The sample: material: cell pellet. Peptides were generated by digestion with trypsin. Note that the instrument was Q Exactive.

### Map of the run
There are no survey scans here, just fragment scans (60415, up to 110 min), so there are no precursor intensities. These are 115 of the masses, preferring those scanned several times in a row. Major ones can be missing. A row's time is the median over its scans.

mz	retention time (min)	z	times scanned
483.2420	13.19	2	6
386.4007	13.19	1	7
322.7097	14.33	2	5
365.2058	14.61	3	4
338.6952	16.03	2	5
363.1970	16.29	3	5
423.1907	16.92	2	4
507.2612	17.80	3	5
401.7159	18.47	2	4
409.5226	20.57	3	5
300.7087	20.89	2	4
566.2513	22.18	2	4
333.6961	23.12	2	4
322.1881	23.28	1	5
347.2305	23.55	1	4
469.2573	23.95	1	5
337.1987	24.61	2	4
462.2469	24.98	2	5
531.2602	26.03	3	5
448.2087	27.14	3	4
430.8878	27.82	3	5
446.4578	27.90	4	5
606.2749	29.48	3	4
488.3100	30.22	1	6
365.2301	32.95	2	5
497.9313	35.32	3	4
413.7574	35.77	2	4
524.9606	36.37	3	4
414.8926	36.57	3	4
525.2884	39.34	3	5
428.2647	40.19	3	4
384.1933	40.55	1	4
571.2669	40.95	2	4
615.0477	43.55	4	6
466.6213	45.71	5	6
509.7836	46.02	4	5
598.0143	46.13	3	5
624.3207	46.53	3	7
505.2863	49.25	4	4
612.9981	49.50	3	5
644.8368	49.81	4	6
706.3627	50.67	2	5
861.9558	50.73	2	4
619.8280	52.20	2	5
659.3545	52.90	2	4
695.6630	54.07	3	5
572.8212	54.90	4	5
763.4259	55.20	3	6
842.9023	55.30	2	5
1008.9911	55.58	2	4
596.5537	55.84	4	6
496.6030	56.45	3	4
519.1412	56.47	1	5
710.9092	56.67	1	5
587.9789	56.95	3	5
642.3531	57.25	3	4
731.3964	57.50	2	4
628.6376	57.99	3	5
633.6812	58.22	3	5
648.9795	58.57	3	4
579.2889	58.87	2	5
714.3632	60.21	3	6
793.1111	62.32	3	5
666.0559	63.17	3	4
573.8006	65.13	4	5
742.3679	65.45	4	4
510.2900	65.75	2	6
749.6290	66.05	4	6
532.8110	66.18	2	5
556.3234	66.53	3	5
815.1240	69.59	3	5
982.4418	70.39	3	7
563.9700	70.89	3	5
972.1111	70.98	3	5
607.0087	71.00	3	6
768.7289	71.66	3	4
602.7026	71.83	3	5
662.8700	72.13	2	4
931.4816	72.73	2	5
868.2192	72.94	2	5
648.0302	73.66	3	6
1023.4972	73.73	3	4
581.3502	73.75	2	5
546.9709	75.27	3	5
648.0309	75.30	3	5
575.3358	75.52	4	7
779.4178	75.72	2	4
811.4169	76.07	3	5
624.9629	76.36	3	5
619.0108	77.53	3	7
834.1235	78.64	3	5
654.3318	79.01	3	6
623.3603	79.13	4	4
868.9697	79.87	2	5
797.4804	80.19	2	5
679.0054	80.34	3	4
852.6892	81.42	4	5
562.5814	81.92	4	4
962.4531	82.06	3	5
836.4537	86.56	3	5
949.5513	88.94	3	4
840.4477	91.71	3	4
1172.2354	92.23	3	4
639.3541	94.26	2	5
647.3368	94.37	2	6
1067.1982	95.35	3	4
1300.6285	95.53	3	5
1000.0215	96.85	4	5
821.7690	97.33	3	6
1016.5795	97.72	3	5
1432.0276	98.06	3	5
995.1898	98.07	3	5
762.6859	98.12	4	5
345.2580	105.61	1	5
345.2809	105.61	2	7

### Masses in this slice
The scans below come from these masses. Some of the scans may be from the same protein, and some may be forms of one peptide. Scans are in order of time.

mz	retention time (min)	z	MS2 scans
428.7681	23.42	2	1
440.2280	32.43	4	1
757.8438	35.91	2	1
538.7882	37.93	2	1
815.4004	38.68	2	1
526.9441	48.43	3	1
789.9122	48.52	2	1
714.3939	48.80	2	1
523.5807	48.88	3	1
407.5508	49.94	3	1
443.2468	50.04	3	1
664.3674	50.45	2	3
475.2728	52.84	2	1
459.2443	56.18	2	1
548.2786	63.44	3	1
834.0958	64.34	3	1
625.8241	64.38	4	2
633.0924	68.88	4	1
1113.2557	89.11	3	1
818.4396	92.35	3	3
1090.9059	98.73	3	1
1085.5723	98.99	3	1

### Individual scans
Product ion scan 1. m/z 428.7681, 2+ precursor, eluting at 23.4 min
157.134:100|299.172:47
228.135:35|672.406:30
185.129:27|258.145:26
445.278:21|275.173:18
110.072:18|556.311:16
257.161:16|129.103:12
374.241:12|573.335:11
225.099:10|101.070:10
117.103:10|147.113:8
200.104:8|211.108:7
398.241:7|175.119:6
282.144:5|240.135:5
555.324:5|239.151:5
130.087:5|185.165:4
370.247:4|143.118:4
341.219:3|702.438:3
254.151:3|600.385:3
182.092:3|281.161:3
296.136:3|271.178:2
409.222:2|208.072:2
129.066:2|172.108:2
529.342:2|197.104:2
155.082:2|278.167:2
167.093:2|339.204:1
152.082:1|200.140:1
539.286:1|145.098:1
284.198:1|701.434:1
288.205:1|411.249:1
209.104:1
Peptide: AIVQAVQK [0.99]
From: Small ribosomal subunit protein uS10 (rpsJ, A0A0B7H053, Treponema phagedenis)
Peak labels:
imm. Q 101.070
y1-H2O 129.103
y1-NH3 130.087
y1 147.113
a2 157.134
internal QA-CO 172.108
b2 185.129
internal QA 200.104
internal VQ-CO 200.140
internal VQ 228.135
y2-H2O 257.161
y2-NH3 258.145
y2 275.173
b3 284.198
internal VQA 299.172
internal IVQ 341.219
y3 374.241
internal VQAV 398.241
y4 445.278
y5-NH3 556.311
y5 573.335
y6 672.406

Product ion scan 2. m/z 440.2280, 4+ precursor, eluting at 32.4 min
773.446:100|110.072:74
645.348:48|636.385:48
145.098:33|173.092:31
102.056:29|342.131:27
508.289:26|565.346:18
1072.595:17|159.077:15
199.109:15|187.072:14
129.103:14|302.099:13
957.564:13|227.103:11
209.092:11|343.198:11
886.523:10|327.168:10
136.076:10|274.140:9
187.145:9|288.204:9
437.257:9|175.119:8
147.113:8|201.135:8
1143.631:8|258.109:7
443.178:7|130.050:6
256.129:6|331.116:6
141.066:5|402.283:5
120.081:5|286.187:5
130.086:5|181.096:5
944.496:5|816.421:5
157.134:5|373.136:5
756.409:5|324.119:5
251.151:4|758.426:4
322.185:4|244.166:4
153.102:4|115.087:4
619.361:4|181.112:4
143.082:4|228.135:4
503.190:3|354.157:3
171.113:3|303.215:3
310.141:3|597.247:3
Peptide: TATPEDADAIHAYVRK [0.99]
From: Triosephosphate isomerase (tpiA, A0A0B7GU76, Treponema phagedenis)
Peak labels:
imm. E 102.056
imm. H 110.072
y1-H2O 129.103
y1-NH3 130.086
imm. Y 136.076
a2 145.098
y1 147.113
internal DA-CO 159.077
internal TP-CO 171.113
b2 173.092
internal TP-H2O 181.096
internal DA 187.072
internal TP 199.109
internal PE-H2O 209.092
internal PE 227.103
internal IH 251.151
b3-H2O 256.129
internal ADA 258.109
b3 274.140
y2-NH3 286.187
internal DAD 302.099
y2 303.215
internal AIH 322.185
internal PED-H2O 324.119
internal PED 342.131
internal DADA 373.136
y3 402.283
internal TPED 443.178
y4 565.346
b6-H2O 597.247
y5-NH3 619.361
y5 636.385
y6 773.446
y7 886.523
y8 957.564
y9 1072.595
y10 1143.631

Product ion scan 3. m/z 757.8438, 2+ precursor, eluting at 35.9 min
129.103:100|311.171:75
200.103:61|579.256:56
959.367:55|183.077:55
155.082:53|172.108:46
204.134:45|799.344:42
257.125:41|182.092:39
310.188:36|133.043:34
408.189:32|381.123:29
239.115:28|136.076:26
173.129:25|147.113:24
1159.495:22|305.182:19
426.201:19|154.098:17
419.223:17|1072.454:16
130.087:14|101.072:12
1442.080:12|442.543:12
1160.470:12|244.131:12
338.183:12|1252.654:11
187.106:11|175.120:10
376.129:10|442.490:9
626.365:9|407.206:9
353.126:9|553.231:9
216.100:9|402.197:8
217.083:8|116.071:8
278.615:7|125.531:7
Peptide: QAGVSLC[+57.0215]GYC[+57.0215]NTGK [0.99]
From: [2Fe-2S]-binding domain-containing protein (FUT82_16255, A0AAE6IVZ6, Treponema phagedenis)
Peak labels:
a1 101.072
y1-H2O 129.103
y1-NH3 130.087
imm. C(cam) 133.043
imm. Y 136.076
y1 147.113
a2 172.108
b2-H2O 182.092
b2-NH3 183.077
y2-NH3 187.106
b2 200.103
y2 204.134
internal NT 216.100
b3-H2O 239.115
internal GVS 244.131
b3 257.125
y3 305.182
b4-H2O 338.183
internal C[+57.0215]NT 376.129
internal C[+57.0215]GY 381.123
y4-NH3 402.197
y4 419.223
b5-NH3 426.201
y5 579.256
y7 799.344
y8 959.367
y9 1072.454
y10 1159.495

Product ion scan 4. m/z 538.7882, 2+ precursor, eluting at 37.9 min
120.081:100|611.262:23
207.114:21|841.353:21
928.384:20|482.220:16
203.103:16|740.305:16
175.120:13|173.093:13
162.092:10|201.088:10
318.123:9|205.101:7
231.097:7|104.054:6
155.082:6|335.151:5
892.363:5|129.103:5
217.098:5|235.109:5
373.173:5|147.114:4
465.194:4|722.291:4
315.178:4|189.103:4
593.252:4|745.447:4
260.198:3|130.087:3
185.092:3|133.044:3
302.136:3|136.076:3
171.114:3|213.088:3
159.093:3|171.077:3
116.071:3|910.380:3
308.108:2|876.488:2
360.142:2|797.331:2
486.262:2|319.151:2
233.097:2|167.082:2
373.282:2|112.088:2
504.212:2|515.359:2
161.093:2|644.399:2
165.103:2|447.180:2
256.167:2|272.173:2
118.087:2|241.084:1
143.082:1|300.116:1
Peptide: AEMTEAAIIK [0.90]
From: Tetratricopeptide repeat protein (FUT82_13150, A0A0B7GWN4, Treponema phagedenis)
Peak labels:
imm. M 104.054
y1-H2O 129.103
y1-NH3 130.087
y1 147.114
a2 173.093
b2 201.088
y2 260.198
y3 373.282
y5 515.359
y6 644.399
y7 745.447
y8 876.488
Probably co-isolated: FSTEEFC[+57.0215]R (2+), giving y1 175.120, b2 235.109, y2 335.151, y3 482.220, y4 611.262, y5 740.305, y6 841.353, y7 928.384

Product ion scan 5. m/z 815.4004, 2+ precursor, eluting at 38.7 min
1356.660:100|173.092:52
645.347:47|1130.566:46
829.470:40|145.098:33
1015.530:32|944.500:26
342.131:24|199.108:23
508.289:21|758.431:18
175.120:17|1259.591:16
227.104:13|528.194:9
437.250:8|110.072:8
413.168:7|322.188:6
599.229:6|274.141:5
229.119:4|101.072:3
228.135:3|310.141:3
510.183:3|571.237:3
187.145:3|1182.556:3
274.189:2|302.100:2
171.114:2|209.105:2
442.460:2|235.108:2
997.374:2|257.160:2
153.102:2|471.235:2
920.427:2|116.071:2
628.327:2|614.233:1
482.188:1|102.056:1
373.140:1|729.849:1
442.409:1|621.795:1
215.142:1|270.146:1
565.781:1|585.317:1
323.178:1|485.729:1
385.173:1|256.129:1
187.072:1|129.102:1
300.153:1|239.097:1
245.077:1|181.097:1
Compared with scan 2, this peptide measures about 128.10 Da lighter. The peaks in common include that scan's b2 and b3. Moved by the same mass: scan 2's y2 to 175.120 (y1 here), y3 to 274.189 (y2 here), y4 to 437.250 (y3 here), y5 to 508.289 (y4 here), y6 to 645.347 (y5 here).
Peptide: TATPEDADAIHAYVR [0.99]
From: Triosephosphate isomerase (tpiA, A0A0B7GU76, Treponema phagedenis)
Peak labels:
imm. E 102.056
imm. H 110.072
a2 145.098
internal TP-CO 171.114
b2 173.092
y1 175.120
internal TP-H2O 181.097
internal DA 187.072
internal TP 199.108
internal HA 209.105
internal PE 227.104
internal AY 235.108
internal ED 245.077
b3-H2O 256.129
y2-NH3 257.160
internal ATP 270.146
b3 274.141
y2 274.189
internal DAD 302.100
internal AIH 322.188
internal PED 342.131
internal PEDA 413.168
y3 437.250
internal HAYV 471.235
y4 508.289
internal PEDAD 528.194
y10++ 565.781
internal PEDADA 599.229
y11-NH3++ 621.795
y5-NH3 628.327
y5 645.347
y6 758.431
y7 829.470
y8 944.500
y9 1015.530
y10 1130.566
y11 1259.591
y12 1356.660

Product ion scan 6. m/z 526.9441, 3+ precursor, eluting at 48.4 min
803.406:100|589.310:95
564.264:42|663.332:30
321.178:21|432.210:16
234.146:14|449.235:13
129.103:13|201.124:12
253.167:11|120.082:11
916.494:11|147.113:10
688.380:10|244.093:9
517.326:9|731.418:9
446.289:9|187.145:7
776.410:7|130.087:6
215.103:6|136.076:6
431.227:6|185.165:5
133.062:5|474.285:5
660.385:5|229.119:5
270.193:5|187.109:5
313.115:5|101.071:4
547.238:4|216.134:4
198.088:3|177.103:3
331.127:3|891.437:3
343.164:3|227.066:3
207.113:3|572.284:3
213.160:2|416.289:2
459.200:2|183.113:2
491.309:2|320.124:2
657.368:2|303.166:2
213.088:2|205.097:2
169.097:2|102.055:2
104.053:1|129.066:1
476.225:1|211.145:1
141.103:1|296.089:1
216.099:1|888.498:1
Peptide: LRGFDVDLVDQSSK [0.99]
From: Small ribosomal subunit protein uS10 (rpsJ, A0A0B7H053, Treponema phagedenis)
Peak labels:
imm. Q 101.071
imm. F 120.082
y1-H2O 129.103
y1-NH3 130.087
y1 147.113
internal GF-CO 177.103
internal LV-CO 185.165
internal DV-CO 187.109
internal QS-H2O 198.088
internal DL-CO 201.124
internal GF 205.097
internal LV 213.160
internal DV 215.103
internal QS 216.099
y2-H2O 216.134
internal DL 229.119
y2 234.146
internal DQ 244.093
b2-NH3 253.167
b2 270.193
y3-H2O 303.166
internal DQS-H2O 313.115
internal GFD 320.124
y3 321.178
internal DQS 331.127
internal VDQ 343.164
y4-H2O 431.227
y4-NH3 432.210
a4 446.289
y4 449.235
b4 474.285
internal RGFD 476.225
y5-NH3 547.238
y5 564.264
b5-NH3 572.284
b5 589.310
a6 660.385
y6 663.332
b6 688.380
y7 776.410
b7 803.406
a8 888.498
y8 891.437
b8 916.494

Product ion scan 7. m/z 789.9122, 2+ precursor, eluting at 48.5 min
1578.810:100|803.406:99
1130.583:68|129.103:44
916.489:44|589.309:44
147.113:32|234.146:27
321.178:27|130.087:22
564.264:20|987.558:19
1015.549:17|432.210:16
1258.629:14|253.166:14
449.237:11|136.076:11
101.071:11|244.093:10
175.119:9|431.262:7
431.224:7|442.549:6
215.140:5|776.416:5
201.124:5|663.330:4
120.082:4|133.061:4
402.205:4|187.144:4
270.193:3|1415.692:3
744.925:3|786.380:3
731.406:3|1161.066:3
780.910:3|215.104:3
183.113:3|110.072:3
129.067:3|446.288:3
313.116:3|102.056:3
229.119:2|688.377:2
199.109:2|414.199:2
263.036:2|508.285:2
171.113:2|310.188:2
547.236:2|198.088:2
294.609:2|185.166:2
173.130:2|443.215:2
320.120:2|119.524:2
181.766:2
Same neutral mass as scan 6, in a different charge state and at about the same time. The peaks in common include scan 6's b8, y1, y2, y3, y4, y5, y6 and y7.
Peptide: LRGFDVDLVDQSSK [0.99]
From: Small ribosomal subunit protein uS10 (rpsJ, A0A0B7H053, Treponema phagedenis)
Peak labels:
imm. Q 101.071
imm. F 120.082
y1-H2O 129.103
y1-NH3 130.087
y1 147.113
internal DL-CO 201.124
internal DV 215.104
internal DL 229.119
y2 234.146
internal DQ 244.093
b2-NH3 253.166
b2 270.193
b3-NH3 310.188
y3 321.178
b7++ 402.205
y4-H2O 431.224
y4-NH3 432.210
internal DVDL 443.215
y4 449.237
b9++ 508.285
y5-NH3 547.236
y5 564.264
b5 589.309
y6 663.330
b6 688.377
y7 776.416
prec-H2O++ 780.910
b7-NH3 786.380
b7 803.406
b8 916.489
a9 987.558
b9 1015.549
b10 1130.583
b11 1258.629
b13-NH3 1415.692
prec 1578.810

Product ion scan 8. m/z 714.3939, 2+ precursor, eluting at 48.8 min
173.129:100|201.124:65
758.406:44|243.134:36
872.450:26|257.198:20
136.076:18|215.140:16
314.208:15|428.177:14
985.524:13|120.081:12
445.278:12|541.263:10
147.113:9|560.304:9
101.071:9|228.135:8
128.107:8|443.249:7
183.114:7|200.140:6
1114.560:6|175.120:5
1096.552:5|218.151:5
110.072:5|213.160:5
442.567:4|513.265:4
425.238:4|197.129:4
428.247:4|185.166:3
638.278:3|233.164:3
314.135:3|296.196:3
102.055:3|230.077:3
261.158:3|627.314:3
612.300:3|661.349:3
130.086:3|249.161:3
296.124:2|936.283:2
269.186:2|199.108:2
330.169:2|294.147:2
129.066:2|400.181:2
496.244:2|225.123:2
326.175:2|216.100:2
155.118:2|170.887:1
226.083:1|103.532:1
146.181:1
Peptide: TVLEINPTDNLAK [0.99]
From: Tetratricopeptide repeat protein (FUT82_13150, A0A0B7GWN4, Treponema phagedenis)
Peak labels:
imm. E 102.055
y1-NH3 130.086
y1 147.113
a2 173.129
b2-H2O 183.114
internal VL-CO 185.166
internal PT 199.108
y2-H2O 200.140
b2 201.124
internal VL 213.160
internal LE-CO 215.140
y2 218.151
internal LE-H2O 225.123
internal IN 228.135
internal DN 230.077
internal LE 243.134
internal PTD-H2O 296.124
b3-H2O 296.196
internal PTD 314.135
b3 314.208
b4-H2O 425.238
internal NPTD 428.177
y4-NH3 428.247
b4 443.249
y4 445.278
internal PTDNL 541.263
y5 560.304
internal PTDNLA 612.300
y6 661.349
y7 758.406
y8 872.450
y9 985.524
y10-H2O 1096.552

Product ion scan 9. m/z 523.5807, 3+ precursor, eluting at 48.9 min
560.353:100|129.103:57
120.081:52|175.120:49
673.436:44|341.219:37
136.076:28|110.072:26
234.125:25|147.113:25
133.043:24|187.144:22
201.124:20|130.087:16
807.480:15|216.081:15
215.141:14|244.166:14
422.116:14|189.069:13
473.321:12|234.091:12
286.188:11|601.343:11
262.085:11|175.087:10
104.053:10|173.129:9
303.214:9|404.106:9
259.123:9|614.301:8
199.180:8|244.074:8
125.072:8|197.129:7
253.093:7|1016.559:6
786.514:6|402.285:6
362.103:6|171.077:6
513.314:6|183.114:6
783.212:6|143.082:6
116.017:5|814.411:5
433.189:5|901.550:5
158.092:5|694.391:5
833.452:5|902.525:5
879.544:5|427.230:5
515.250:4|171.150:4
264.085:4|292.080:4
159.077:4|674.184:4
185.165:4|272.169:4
Peptide: C[+57.0215]TC[+57.0215]MDDIISAVKR [0.99]
From: [2Fe-2S]-binding domain-containing protein (FUT82_16255, A0AAE6IVZ6, Treponema phagedenis)
Peak labels:
imm. M 104.053
a1 133.043
y1-NH3 158.092
y1 175.120
a2 234.091
b2-H2O 244.074
b2 262.085
y5-NH3++ 272.169
y2-NH3 286.188
y2 303.214
internal MDD 362.103
y3 402.285
b3-H2O 404.106
b3 422.116
y4 473.321
y5 560.353
y6 673.436
b6 783.212
y7 786.514
y8 901.550

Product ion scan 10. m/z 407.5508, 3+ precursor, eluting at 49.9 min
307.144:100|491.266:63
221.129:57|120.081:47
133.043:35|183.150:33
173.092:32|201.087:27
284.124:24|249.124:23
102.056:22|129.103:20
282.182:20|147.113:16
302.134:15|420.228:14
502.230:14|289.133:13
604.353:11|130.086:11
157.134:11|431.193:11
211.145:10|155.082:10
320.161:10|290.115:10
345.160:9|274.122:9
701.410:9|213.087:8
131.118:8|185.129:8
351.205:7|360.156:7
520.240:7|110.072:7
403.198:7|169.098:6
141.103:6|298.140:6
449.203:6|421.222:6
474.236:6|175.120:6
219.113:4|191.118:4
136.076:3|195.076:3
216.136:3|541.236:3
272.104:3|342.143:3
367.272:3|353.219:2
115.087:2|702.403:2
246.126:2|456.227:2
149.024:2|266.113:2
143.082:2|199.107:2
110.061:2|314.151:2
Peptide: AETFAPIALC[+57.0215]K [0.99]
From: Triosephosphate isomerase (tpiA, A0A0B7GU76, Treponema phagedenis)
Peak labels:
imm. E 102.056
imm. F 120.081
y1-H2O 129.103
y1-NH3 130.086
imm. C(cam) 133.043
internal AP-CO 141.103
y1 147.113
internal IA-CO 157.134
internal AP 169.098
a2 173.092
internal PI-CO 183.150
internal IA 185.129
internal FA-CO 191.118
b2 201.087
internal PI 211.145
internal FA 219.113
internal TF-CO 221.129
internal LC[+57.0215]-CO 246.126
internal TF 249.124
internal LC[+57.0215] 274.122
internal API 282.182
b3-H2O 284.124
y2-H2O 289.133
y2-NH3 290.115
b3 302.134
y2 307.144
internal TFA 320.161
internal ALC[+57.0215] 345.160
y6++ 351.205
internal APIA 353.219
y3-NH3 403.198
y3 420.228
b4-H2O 431.193
b4 449.203
y4-NH3 474.236
y4 491.266
b5-H2O 502.230
b5 520.240
y5 604.353

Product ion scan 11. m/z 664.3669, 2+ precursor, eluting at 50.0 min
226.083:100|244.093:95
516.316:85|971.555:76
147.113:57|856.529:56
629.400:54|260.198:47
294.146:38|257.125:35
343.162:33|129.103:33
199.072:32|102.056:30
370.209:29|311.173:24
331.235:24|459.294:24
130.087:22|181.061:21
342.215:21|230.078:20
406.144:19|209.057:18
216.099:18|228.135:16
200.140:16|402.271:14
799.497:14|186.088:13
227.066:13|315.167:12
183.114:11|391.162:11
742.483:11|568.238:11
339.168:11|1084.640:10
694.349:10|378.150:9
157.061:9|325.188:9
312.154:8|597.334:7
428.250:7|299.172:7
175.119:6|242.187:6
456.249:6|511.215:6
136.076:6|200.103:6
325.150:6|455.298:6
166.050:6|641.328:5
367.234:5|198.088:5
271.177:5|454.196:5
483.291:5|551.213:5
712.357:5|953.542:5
Peptide: ENIDGGLIGGAALK [0.99]
From: Triosephosphate isomerase (tpiA, A0A0B7GU76, Treponema phagedenis)
Peak labels:
a1 102.056
y1-H2O 129.103
y1-NH3 130.087
y1 147.113
internal GGA 186.088
internal GAA 200.103
internal NI-CO 200.140
a2 216.099
b2-H2O 226.083
b2-NH3 227.066
internal NI 228.135
internal DGG 230.078
y2-H2O 242.187
b2 244.093
internal GGAA 257.125
y2 260.198
internal IGGA 299.172
y3 331.235
b3-H2O 339.168
internal NID 343.162
y4 402.271
b4-H2O 454.196
y5 459.294
b5-H2O 511.215
y6 516.316
b6-H2O 568.238
y7 629.400
y8 742.483
y10 856.529
y11-H2O 953.542
y11 971.555
y12 1084.640

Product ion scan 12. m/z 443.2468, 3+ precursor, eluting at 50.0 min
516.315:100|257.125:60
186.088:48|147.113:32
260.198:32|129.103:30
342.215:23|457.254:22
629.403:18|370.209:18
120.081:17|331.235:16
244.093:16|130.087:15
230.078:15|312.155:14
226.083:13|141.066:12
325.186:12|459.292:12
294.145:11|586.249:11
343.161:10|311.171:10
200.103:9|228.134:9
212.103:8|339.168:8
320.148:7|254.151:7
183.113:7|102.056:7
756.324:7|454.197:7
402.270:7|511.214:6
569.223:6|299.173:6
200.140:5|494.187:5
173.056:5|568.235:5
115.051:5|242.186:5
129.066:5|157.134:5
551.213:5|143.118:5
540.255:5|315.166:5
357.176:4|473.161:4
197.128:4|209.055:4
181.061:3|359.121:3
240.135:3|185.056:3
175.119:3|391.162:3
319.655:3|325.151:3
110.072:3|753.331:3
Same neutral mass as scan 11, in a different charge state and at about the same time. Shared peaks include that scan's b2, y1, y2, y3, y4, y5, y6 and y7.
Peptide: ENIDGGLIGGAALK [0.99]
From: Triosephosphate isomerase (tpiA, A0A0B7GU76, Treponema phagedenis)
Peak labels:
a1 102.056
internal GG 115.051
internal GA 129.066
y1-H2O 129.103
y1-NH3 130.087
y1 147.113
internal DG 173.056
internal GGA 186.088
internal GAA 200.103
internal NI-CO 200.140
b2-H2O 226.083
internal NI 228.134
internal DGG 230.078
y2-H2O 242.186
b2 244.093
internal GGAA 257.125
y2 260.198
internal IGGA 299.173
y3 331.235
b3-H2O 339.168
internal NID 343.161
b3 357.176
y4 402.270
b4-H2O 454.197
y5 459.292
b5-H2O 511.214
y6 516.315
b6-H2O 568.235
b6-NH3 569.223
b6 586.249
y7 629.403

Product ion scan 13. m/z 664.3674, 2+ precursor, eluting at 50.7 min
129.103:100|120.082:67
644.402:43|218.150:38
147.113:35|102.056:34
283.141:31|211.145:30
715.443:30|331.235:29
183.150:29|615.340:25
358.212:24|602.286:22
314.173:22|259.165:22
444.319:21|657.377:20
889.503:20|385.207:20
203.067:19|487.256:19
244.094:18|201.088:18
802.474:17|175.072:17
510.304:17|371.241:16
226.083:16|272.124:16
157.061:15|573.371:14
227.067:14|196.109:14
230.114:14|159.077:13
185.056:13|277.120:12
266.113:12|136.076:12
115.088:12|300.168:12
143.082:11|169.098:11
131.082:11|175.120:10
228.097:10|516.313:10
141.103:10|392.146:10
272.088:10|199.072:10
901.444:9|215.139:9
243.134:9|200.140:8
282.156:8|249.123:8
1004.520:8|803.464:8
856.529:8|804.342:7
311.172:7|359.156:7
The same precursor as scan 11. Shared peaks include that scan's b2, y1, y3, y6 and y10.
Peptide: ENIDGGLIGGAALK [0.85]; else other [0.15]
From: Triosephosphate isomerase (tpiA, A0A0B7GU76, Treponema phagedenis)
Peak labels:
a1 102.056
y1-H2O 129.103
y1 147.113
b2-H2O 226.083
b2-NH3 227.067
b2 244.094
y3 331.235
y6 516.313
y10 856.529
Probably co-isolated: NGKPLFEDSDSSAAELLAK (3+), giving y2 218.150, b3 300.168, y4 444.319, b5 510.304, y6 644.402, b6 657.377, y8 802.474, y9 889.503, b8 901.444

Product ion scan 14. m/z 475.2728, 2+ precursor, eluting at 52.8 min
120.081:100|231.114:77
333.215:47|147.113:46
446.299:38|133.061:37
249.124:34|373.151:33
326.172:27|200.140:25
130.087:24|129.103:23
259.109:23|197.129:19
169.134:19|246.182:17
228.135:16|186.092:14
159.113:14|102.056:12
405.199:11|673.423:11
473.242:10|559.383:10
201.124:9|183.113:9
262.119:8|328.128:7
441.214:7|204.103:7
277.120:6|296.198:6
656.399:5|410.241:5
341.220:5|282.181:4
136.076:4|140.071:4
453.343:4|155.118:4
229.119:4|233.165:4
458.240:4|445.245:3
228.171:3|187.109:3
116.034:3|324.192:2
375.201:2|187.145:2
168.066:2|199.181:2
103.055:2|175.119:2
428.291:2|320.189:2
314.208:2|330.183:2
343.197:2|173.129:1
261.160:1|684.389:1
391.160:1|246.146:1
Peptide: EFNILSVK [0.99]
From: [2Fe-2S]-binding domain-containing protein (FUT82_16255, A0AAE6IVZ6, Treponema phagedenis)
Peak labels:
a1 102.056
imm. F 120.081
y1-H2O 129.103
y1-NH3 130.087
y1 147.113
internal SV-CO 159.113
internal LS-CO 173.129
internal LS-H2O 183.113
internal SV 187.109
internal NI-CO 200.140
internal LS 201.124
internal NI 228.135
y2-H2O 228.171
y2 246.182
a2 249.124
b2-H2O 259.109
internal FN 262.119
b2 277.120
internal ILS-H2O 296.198
internal ILS 314.208
y3 333.215
internal NIL 341.220
b3-H2O 373.151
internal FNI 375.201
b3 391.160
y4-H2O 428.291
y4 446.299
y5 559.383
y6-NH3 656.399
y6 673.423

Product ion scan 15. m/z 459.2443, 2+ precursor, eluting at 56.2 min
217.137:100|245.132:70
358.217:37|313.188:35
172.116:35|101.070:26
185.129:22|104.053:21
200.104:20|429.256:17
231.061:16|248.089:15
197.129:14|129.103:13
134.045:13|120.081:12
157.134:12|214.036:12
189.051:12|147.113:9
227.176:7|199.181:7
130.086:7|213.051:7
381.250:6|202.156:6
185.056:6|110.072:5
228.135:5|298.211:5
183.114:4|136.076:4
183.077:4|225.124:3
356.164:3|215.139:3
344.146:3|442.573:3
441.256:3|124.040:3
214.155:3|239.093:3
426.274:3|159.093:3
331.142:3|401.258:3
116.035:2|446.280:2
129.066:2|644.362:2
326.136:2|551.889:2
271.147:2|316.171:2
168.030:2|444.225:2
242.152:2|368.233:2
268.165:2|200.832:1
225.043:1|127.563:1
Peptide: MILAQLND [0.65]; else other [0.35]
From: Tetratricopeptide repeat protein (FUT82_13150, A0A0B7GWN4, Treponema phagedenis), if the peptide is right
Peak labels:
imm. Q 101.070
imm. M 104.053
y1-H2O 116.035
y1 134.045
internal LA-CO 157.134
internal LA 185.129
internal IL-CO 199.181
internal AQ 200.104
internal QL-CO 214.155
a2 217.137
internal IL 227.176
internal LN 228.135
y2-NH3 231.061
internal QL 242.152
b2 245.132
y2 248.089
internal ILA 298.211
internal LAQ 313.188
y3-NH3 344.146
b3 358.217
a4 401.258
internal ILAQ 426.274
b4 429.256

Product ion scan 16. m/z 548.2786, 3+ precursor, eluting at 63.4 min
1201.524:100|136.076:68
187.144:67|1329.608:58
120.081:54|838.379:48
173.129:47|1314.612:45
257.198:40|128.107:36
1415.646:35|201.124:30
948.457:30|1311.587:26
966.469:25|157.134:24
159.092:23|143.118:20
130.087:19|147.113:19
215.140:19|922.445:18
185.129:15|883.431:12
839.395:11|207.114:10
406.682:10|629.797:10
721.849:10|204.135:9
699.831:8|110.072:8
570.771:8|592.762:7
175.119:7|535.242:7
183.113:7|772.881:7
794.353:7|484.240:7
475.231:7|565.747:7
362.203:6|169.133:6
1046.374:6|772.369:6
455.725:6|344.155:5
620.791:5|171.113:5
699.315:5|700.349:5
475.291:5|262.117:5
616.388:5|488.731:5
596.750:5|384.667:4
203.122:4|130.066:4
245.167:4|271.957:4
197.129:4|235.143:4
Peptide: VTIAYEPVWAIGTGK with a calcium ion in place of two protons (+37.947 Da) (unlocalised) [0.90]
From: Triosephosphate isomerase (tpiA, A0A0B7GU76, Treponema phagedenis)
Peak labels:
y1-NH3 130.087
imm. Y 136.076
y1 147.113
imm. W 159.092
a2 173.129
b2-H2O 183.113
b2 201.124
y2 204.135
y4 362.203
y5 475.291
y11-H2O++ 620.791
y11++ 629.797
y13++ 721.849
y14++ 772.369
b7-H2O 794.353
y12-H2O 1311.587
y12 1329.608

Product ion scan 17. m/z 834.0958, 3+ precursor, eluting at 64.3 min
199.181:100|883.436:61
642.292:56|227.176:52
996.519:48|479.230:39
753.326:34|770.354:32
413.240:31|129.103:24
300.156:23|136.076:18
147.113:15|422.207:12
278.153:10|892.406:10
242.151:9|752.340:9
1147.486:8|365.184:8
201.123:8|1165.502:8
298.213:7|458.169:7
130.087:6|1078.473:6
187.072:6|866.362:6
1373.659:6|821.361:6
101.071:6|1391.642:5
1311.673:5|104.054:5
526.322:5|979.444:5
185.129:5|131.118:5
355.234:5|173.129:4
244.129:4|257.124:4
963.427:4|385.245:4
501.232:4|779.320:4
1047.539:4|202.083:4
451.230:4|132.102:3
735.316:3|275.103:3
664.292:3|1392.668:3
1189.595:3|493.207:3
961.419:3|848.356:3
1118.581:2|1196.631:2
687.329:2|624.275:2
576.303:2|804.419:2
Peptide: IIADIYDKDAADSIIIQYGGSMK [0.99]
From: Triosephosphate isomerase (tpiA, A0A0B7GU76, Treponema phagedenis)
Peak labels:
imm. Q 101.071
imm. M 104.054
y1-H2O 129.103
y1-NH3 130.087
imm. Y 136.076
y1 147.113
internal SI-CO 173.129
internal IA 185.129
internal AD 187.072
a2 199.181
internal SI 201.123
internal GGS 202.083
b2 227.176
internal IQ 242.151
internal DK 244.129
y2 278.153
b3 298.213
internal IAD 300.156
internal IIQ 355.234
y3 365.184
a4 385.245
b4 413.240
y4 422.207
y5 479.230
b5 526.322
y6-H2O 624.275
y6 642.292
b13-H2O++ 687.329
y7-H2O 752.340
y7-NH3 753.326
y7 770.354
b7 804.419
y8 883.436
y9 996.519
b9 1047.539
b10 1118.581
y11 1196.631
y12 1311.673
b13-H2O 1373.659

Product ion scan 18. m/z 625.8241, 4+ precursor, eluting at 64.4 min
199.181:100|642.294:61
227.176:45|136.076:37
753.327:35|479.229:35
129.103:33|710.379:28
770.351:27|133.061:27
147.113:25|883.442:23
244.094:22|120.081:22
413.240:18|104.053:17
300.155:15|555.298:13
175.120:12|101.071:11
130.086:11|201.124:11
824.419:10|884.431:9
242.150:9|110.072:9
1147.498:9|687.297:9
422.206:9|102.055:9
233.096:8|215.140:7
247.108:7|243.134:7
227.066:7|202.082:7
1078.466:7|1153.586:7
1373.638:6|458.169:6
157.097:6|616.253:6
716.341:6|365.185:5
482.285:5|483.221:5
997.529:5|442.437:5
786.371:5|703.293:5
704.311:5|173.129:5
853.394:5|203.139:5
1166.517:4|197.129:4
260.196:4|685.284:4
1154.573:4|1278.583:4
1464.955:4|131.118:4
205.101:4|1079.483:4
Same neutral mass as scan 17, in a different charge state and at about the same time. The peaks in common include scan 17's b4, y1, y3, y4, y5, y6, y7 and y8.
Peptide: IIADIYDKDAADSIIIQYGGSMK [0.90]
From: Triosephosphate isomerase (tpiA, A0A0B7GU76, Treponema phagedenis)
Peak labels:
imm. Q 101.071
imm. M 104.053
y1-H2O 129.103
y1-NH3 130.086
imm. Y 136.076
y1 147.113
internal SI-CO 173.129
a2 199.181
internal SI 201.124
internal GGS 202.082
b2 227.176
internal IQ 242.150
internal IAD 300.155
y3 365.185
b4 413.240
y4 422.206
y5 479.229
y6 642.294
y7-NH3 753.327
y7 770.351
y8 883.442
Probably co-isolated: DQMTMLSEINPMLGHR (3+), giving y1 175.120, b2 244.094, y4 482.285, y6 710.379, y7 824.419, y10 1153.586

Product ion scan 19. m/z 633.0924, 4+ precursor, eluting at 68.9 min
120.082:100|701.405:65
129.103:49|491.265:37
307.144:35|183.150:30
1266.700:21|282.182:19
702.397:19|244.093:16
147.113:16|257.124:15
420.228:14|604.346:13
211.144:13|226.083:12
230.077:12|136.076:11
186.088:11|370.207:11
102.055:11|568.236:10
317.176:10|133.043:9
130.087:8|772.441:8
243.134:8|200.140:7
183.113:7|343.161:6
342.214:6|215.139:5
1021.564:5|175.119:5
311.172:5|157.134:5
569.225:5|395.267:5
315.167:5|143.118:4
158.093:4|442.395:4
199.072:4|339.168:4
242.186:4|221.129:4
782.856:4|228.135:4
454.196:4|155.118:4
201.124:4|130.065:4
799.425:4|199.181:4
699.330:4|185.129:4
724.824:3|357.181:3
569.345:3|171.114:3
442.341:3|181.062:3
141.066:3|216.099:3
Relative to scan 12, this peptide measures about 1201.62 Da heavier. Shared peaks include that scan's b2, b3 and y1.
Peptide: ENIDGGLIGGAALKAETFAPIALC[+57.0215]K [0.90]
From: Triosephosphate isomerase (tpiA, A0A0B7GU76, Treponema phagedenis)
Peak labels:
a1 102.055
imm. F 120.082
y1-H2O 129.103
y1-NH3 130.087
imm. C(cam) 133.043
internal GL-CO 143.118
y1 147.113
internal AL-CO 157.134
internal GL 171.114
internal PI-CO 183.150
internal AL 185.129
internal GGA 186.088
internal KA 200.140
internal PI 211.144
a2 216.099
b2-H2O 226.083
internal NI 228.135
internal DGG 230.077
internal LK 242.186
b2 244.093
internal GGAA 257.124
internal API 282.182
y2 307.144
b3-H2O 339.168
internal NID 343.161
b3 357.181
internal PIAL 395.267
y3 420.228
b4-H2O 454.196
y4 491.265
b6-H2O 568.236
b6-NH3 569.225
y5 604.346
b7 699.330
y6 701.405
y7 772.441

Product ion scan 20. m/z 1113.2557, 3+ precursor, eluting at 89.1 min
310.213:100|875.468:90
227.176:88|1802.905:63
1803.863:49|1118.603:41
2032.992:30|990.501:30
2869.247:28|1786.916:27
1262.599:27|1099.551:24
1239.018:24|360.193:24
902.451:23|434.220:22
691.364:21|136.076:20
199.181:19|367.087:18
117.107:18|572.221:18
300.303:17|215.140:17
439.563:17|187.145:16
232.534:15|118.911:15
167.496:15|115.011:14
Peptide: ILTIYTLLQQNAYPSEEEIKDALSGIVC[+57.0215]R [0.90]
From: [2Fe-2S]-binding domain-containing protein (FUT82_16255, A0AAE6IVZ6, Treponema phagedenis)
Peak labels:
imm. Y 136.076
internal LT-CO 187.145
a2 199.181
internal LT 215.140
b2 227.176
b3-H2O 310.213
y3 434.220
internal PSEEE 572.221
y6 691.364
y9 990.501
y10 1118.603
y16 1802.905

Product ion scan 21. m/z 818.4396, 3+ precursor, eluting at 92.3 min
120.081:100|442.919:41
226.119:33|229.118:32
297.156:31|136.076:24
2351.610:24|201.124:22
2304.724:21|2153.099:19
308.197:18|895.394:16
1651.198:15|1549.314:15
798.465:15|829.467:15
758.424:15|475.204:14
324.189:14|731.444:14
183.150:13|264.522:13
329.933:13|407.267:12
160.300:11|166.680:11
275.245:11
Peptide: EVLAAEPPIPQAFFNAGFFFIK [0.60]; else other [0.40]
From: Tetratricopeptide repeat protein (FUT82_13150, A0A0B7GWN4, Treponema phagedenis), if the peptide is right
Peak labels:
imm. F 120.081
a2 201.124
b2 229.118
internal PQA 297.156
internal PPI 308.197
b3-H2O 324.189
y3 407.267
y6 758.424
y7 829.467

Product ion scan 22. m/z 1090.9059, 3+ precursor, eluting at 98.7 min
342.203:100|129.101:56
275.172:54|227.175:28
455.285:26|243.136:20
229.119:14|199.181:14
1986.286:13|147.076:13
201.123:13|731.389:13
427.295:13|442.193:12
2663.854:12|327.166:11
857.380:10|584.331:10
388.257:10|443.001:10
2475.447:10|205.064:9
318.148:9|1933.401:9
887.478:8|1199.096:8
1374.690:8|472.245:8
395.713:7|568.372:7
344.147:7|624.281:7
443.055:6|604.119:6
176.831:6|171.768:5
Peptide: LIDIIEPTQDVMNALM[+15.9949]GLELSAGVDVEIKQ [0.45]; else LIDIIEPTQDVM[+15.9949]NALMGLELSAGVDVEIKQ [0.45]
These differ only in where the modification sits.
From: Small ribosomal subunit protein uS10 (rpsJ, A0A0B7H053, Treponema phagedenis)
Peak labels (best match):
y1 147.076
a2 199.181
internal LS 201.123
internal M[+15.9949]G 205.064
b2 227.175
internal ID 229.119
internal IE 243.136
y2 275.172
internal LM[+15.9949]G 318.148
internal PTQ 327.166
b3 342.203
internal DVE 344.147
y3 388.257
a4 427.295
internal PTQD 442.193
b4 455.285
b5 568.372
y6 731.389
y8 887.478

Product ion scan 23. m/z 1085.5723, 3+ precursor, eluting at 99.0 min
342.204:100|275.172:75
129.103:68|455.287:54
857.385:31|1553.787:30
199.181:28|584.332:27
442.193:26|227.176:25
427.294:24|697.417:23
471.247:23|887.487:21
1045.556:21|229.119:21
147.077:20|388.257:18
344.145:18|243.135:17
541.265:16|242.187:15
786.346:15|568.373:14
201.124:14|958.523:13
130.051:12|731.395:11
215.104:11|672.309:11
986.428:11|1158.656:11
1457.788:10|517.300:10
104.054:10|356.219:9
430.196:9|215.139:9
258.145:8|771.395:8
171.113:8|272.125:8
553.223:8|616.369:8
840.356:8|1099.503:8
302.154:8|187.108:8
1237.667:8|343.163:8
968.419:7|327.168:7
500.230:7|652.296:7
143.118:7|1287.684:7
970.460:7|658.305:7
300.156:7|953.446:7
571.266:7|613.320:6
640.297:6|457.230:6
Peptide: LIDIIEPTQDVMNALMGLELSAGVDVEIKQ [0.99]
From: Small ribosomal subunit protein uS10 (rpsJ, A0A0B7H053, Treponema phagedenis)
Peak labels:
imm. M 104.054
y1-NH3 130.051
internal GL-CO 143.118
y1 147.077
internal GL 171.113
internal DV-CO 187.108
a2 199.181
internal LS 201.124
internal DV 215.104
internal IE-CO 215.139
b2 227.176
internal ID 229.119
internal IK 242.187
internal IE 243.135
y2-NH3 258.145
internal GVD 272.125
y2 275.172
internal GLE 300.156
internal LMG 302.154
internal PTQ 327.168
b3 342.204
internal QDV 343.163
internal DVE 344.145
internal IIE 356.219
y3 388.257
a4 427.294
internal PTQD 442.193
b4 455.287
internal DVEI 457.230
y9-NH3++ 471.247
y4 517.300
internal PTQDV 541.265
b5 568.373
y5 616.369
b6 697.417
y6 731.395
y8 887.487
y9 958.523
y10 1045.556
b11 1237.667
y12 1287.684
y14 1457.788
b14 1553.787

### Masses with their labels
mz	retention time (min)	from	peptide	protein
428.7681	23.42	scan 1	AIVQAVQK	rpsJ
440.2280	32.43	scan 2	TATPEDADAIHAYVRK	tpiA
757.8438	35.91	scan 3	QAGVSLC[+57.0215]GYC[+57.0215]NTGK	[2Fe-2S]-binding domain-containing protein (A0AAE6IVZ6)
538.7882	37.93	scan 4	AEMTEAAIIK	Tetratricopeptide repeat protein (A0A0B7GWN4)
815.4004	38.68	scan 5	TATPEDADAIHAYVR	tpiA
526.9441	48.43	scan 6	LRGFDVDLVDQSSK	rpsJ
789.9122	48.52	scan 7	LRGFDVDLVDQSSK	rpsJ
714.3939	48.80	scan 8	TVLEINPTDNLAK	Tetratricopeptide repeat protein (A0A0B7GWN4)
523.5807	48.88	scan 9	C[+57.0215]TC[+57.0215]MDDIISAVKR	[2Fe-2S]-binding domain-containing protein (A0AAE6IVZ6)
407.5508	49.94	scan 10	AETFAPIALC[+57.0215]K	tpiA
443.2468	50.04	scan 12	ENIDGGLIGGAALK	tpiA
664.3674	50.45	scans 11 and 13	ENIDGGLIGGAALK	tpiA
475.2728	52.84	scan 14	EFNILSVK	[2Fe-2S]-binding domain-containing protein (A0AAE6IVZ6)
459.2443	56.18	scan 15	MILAQLND (uncertain)	Tetratricopeptide repeat protein (A0A0B7GWN4), if the peptide is right
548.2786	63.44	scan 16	VTIAYEPVWAIGTGK plus a calcium ion in place of two protons (+37.947 Da), site not determined	tpiA
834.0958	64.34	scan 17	IIADIYDKDAADSIIIQYGGSMK	tpiA
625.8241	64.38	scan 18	IIADIYDKDAADSIIIQYGGSMK	tpiA
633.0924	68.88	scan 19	ENIDGGLIGGAALKAETFAPIALC[+57.0215]K	tpiA
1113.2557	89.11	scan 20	ILTIYTLLQQNAYPSEEEIKDALSGIVC[+57.0215]R	[2Fe-2S]-binding domain-containing protein (A0AAE6IVZ6)
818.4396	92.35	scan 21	EVLAAEPPIPQAFFNAGFFFIK (uncertain)	Tetratricopeptide repeat protein (A0A0B7GWN4), if the peptide is right
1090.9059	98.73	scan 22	LIDIIEPTQDVMNALM[+15.9949]GLELSAGVDVEIKQ (site uncertain)	rpsJ
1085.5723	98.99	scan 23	LIDIIEPTQDVMNALMGLELSAGVDVEIKQ	rpsJ

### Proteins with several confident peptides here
- Scans 1, 6, 7, 22 and 23: 3 peptides of Small ribosomal subunit protein uS10 (rpsJ, A0A0B7H053, Treponema phagedenis). These scans cover residues 10-31 and 73-102 of its 102 residues.
- Scans 2, 5, 10, 11, 12, 13, 16, 17, 18 and 19: 7 peptides of Triosephosphate isomerase (tpiA, A0A0B7GU76, Treponema phagedenis). These scans cover residues 161-214 and 225-249 of its 249 residues.
- Scans 3, 9, 14 and 20: 4 peptides of [2Fe-2S]-binding domain-containing protein (FUT82_16255, A0AAE6IVZ6, Treponema phagedenis). These scans cover residues 41-48 and 104-159 of its 167 residues.
- Scans 4 and 8: 2 peptides of Tetratricopeptide repeat protein (FUT82_13150, A0A0B7GWN4, Treponema phagedenis). These scans cover residues 85-94 and 357-369 of its 377 residues. Scans 15 and 21 may belong here too.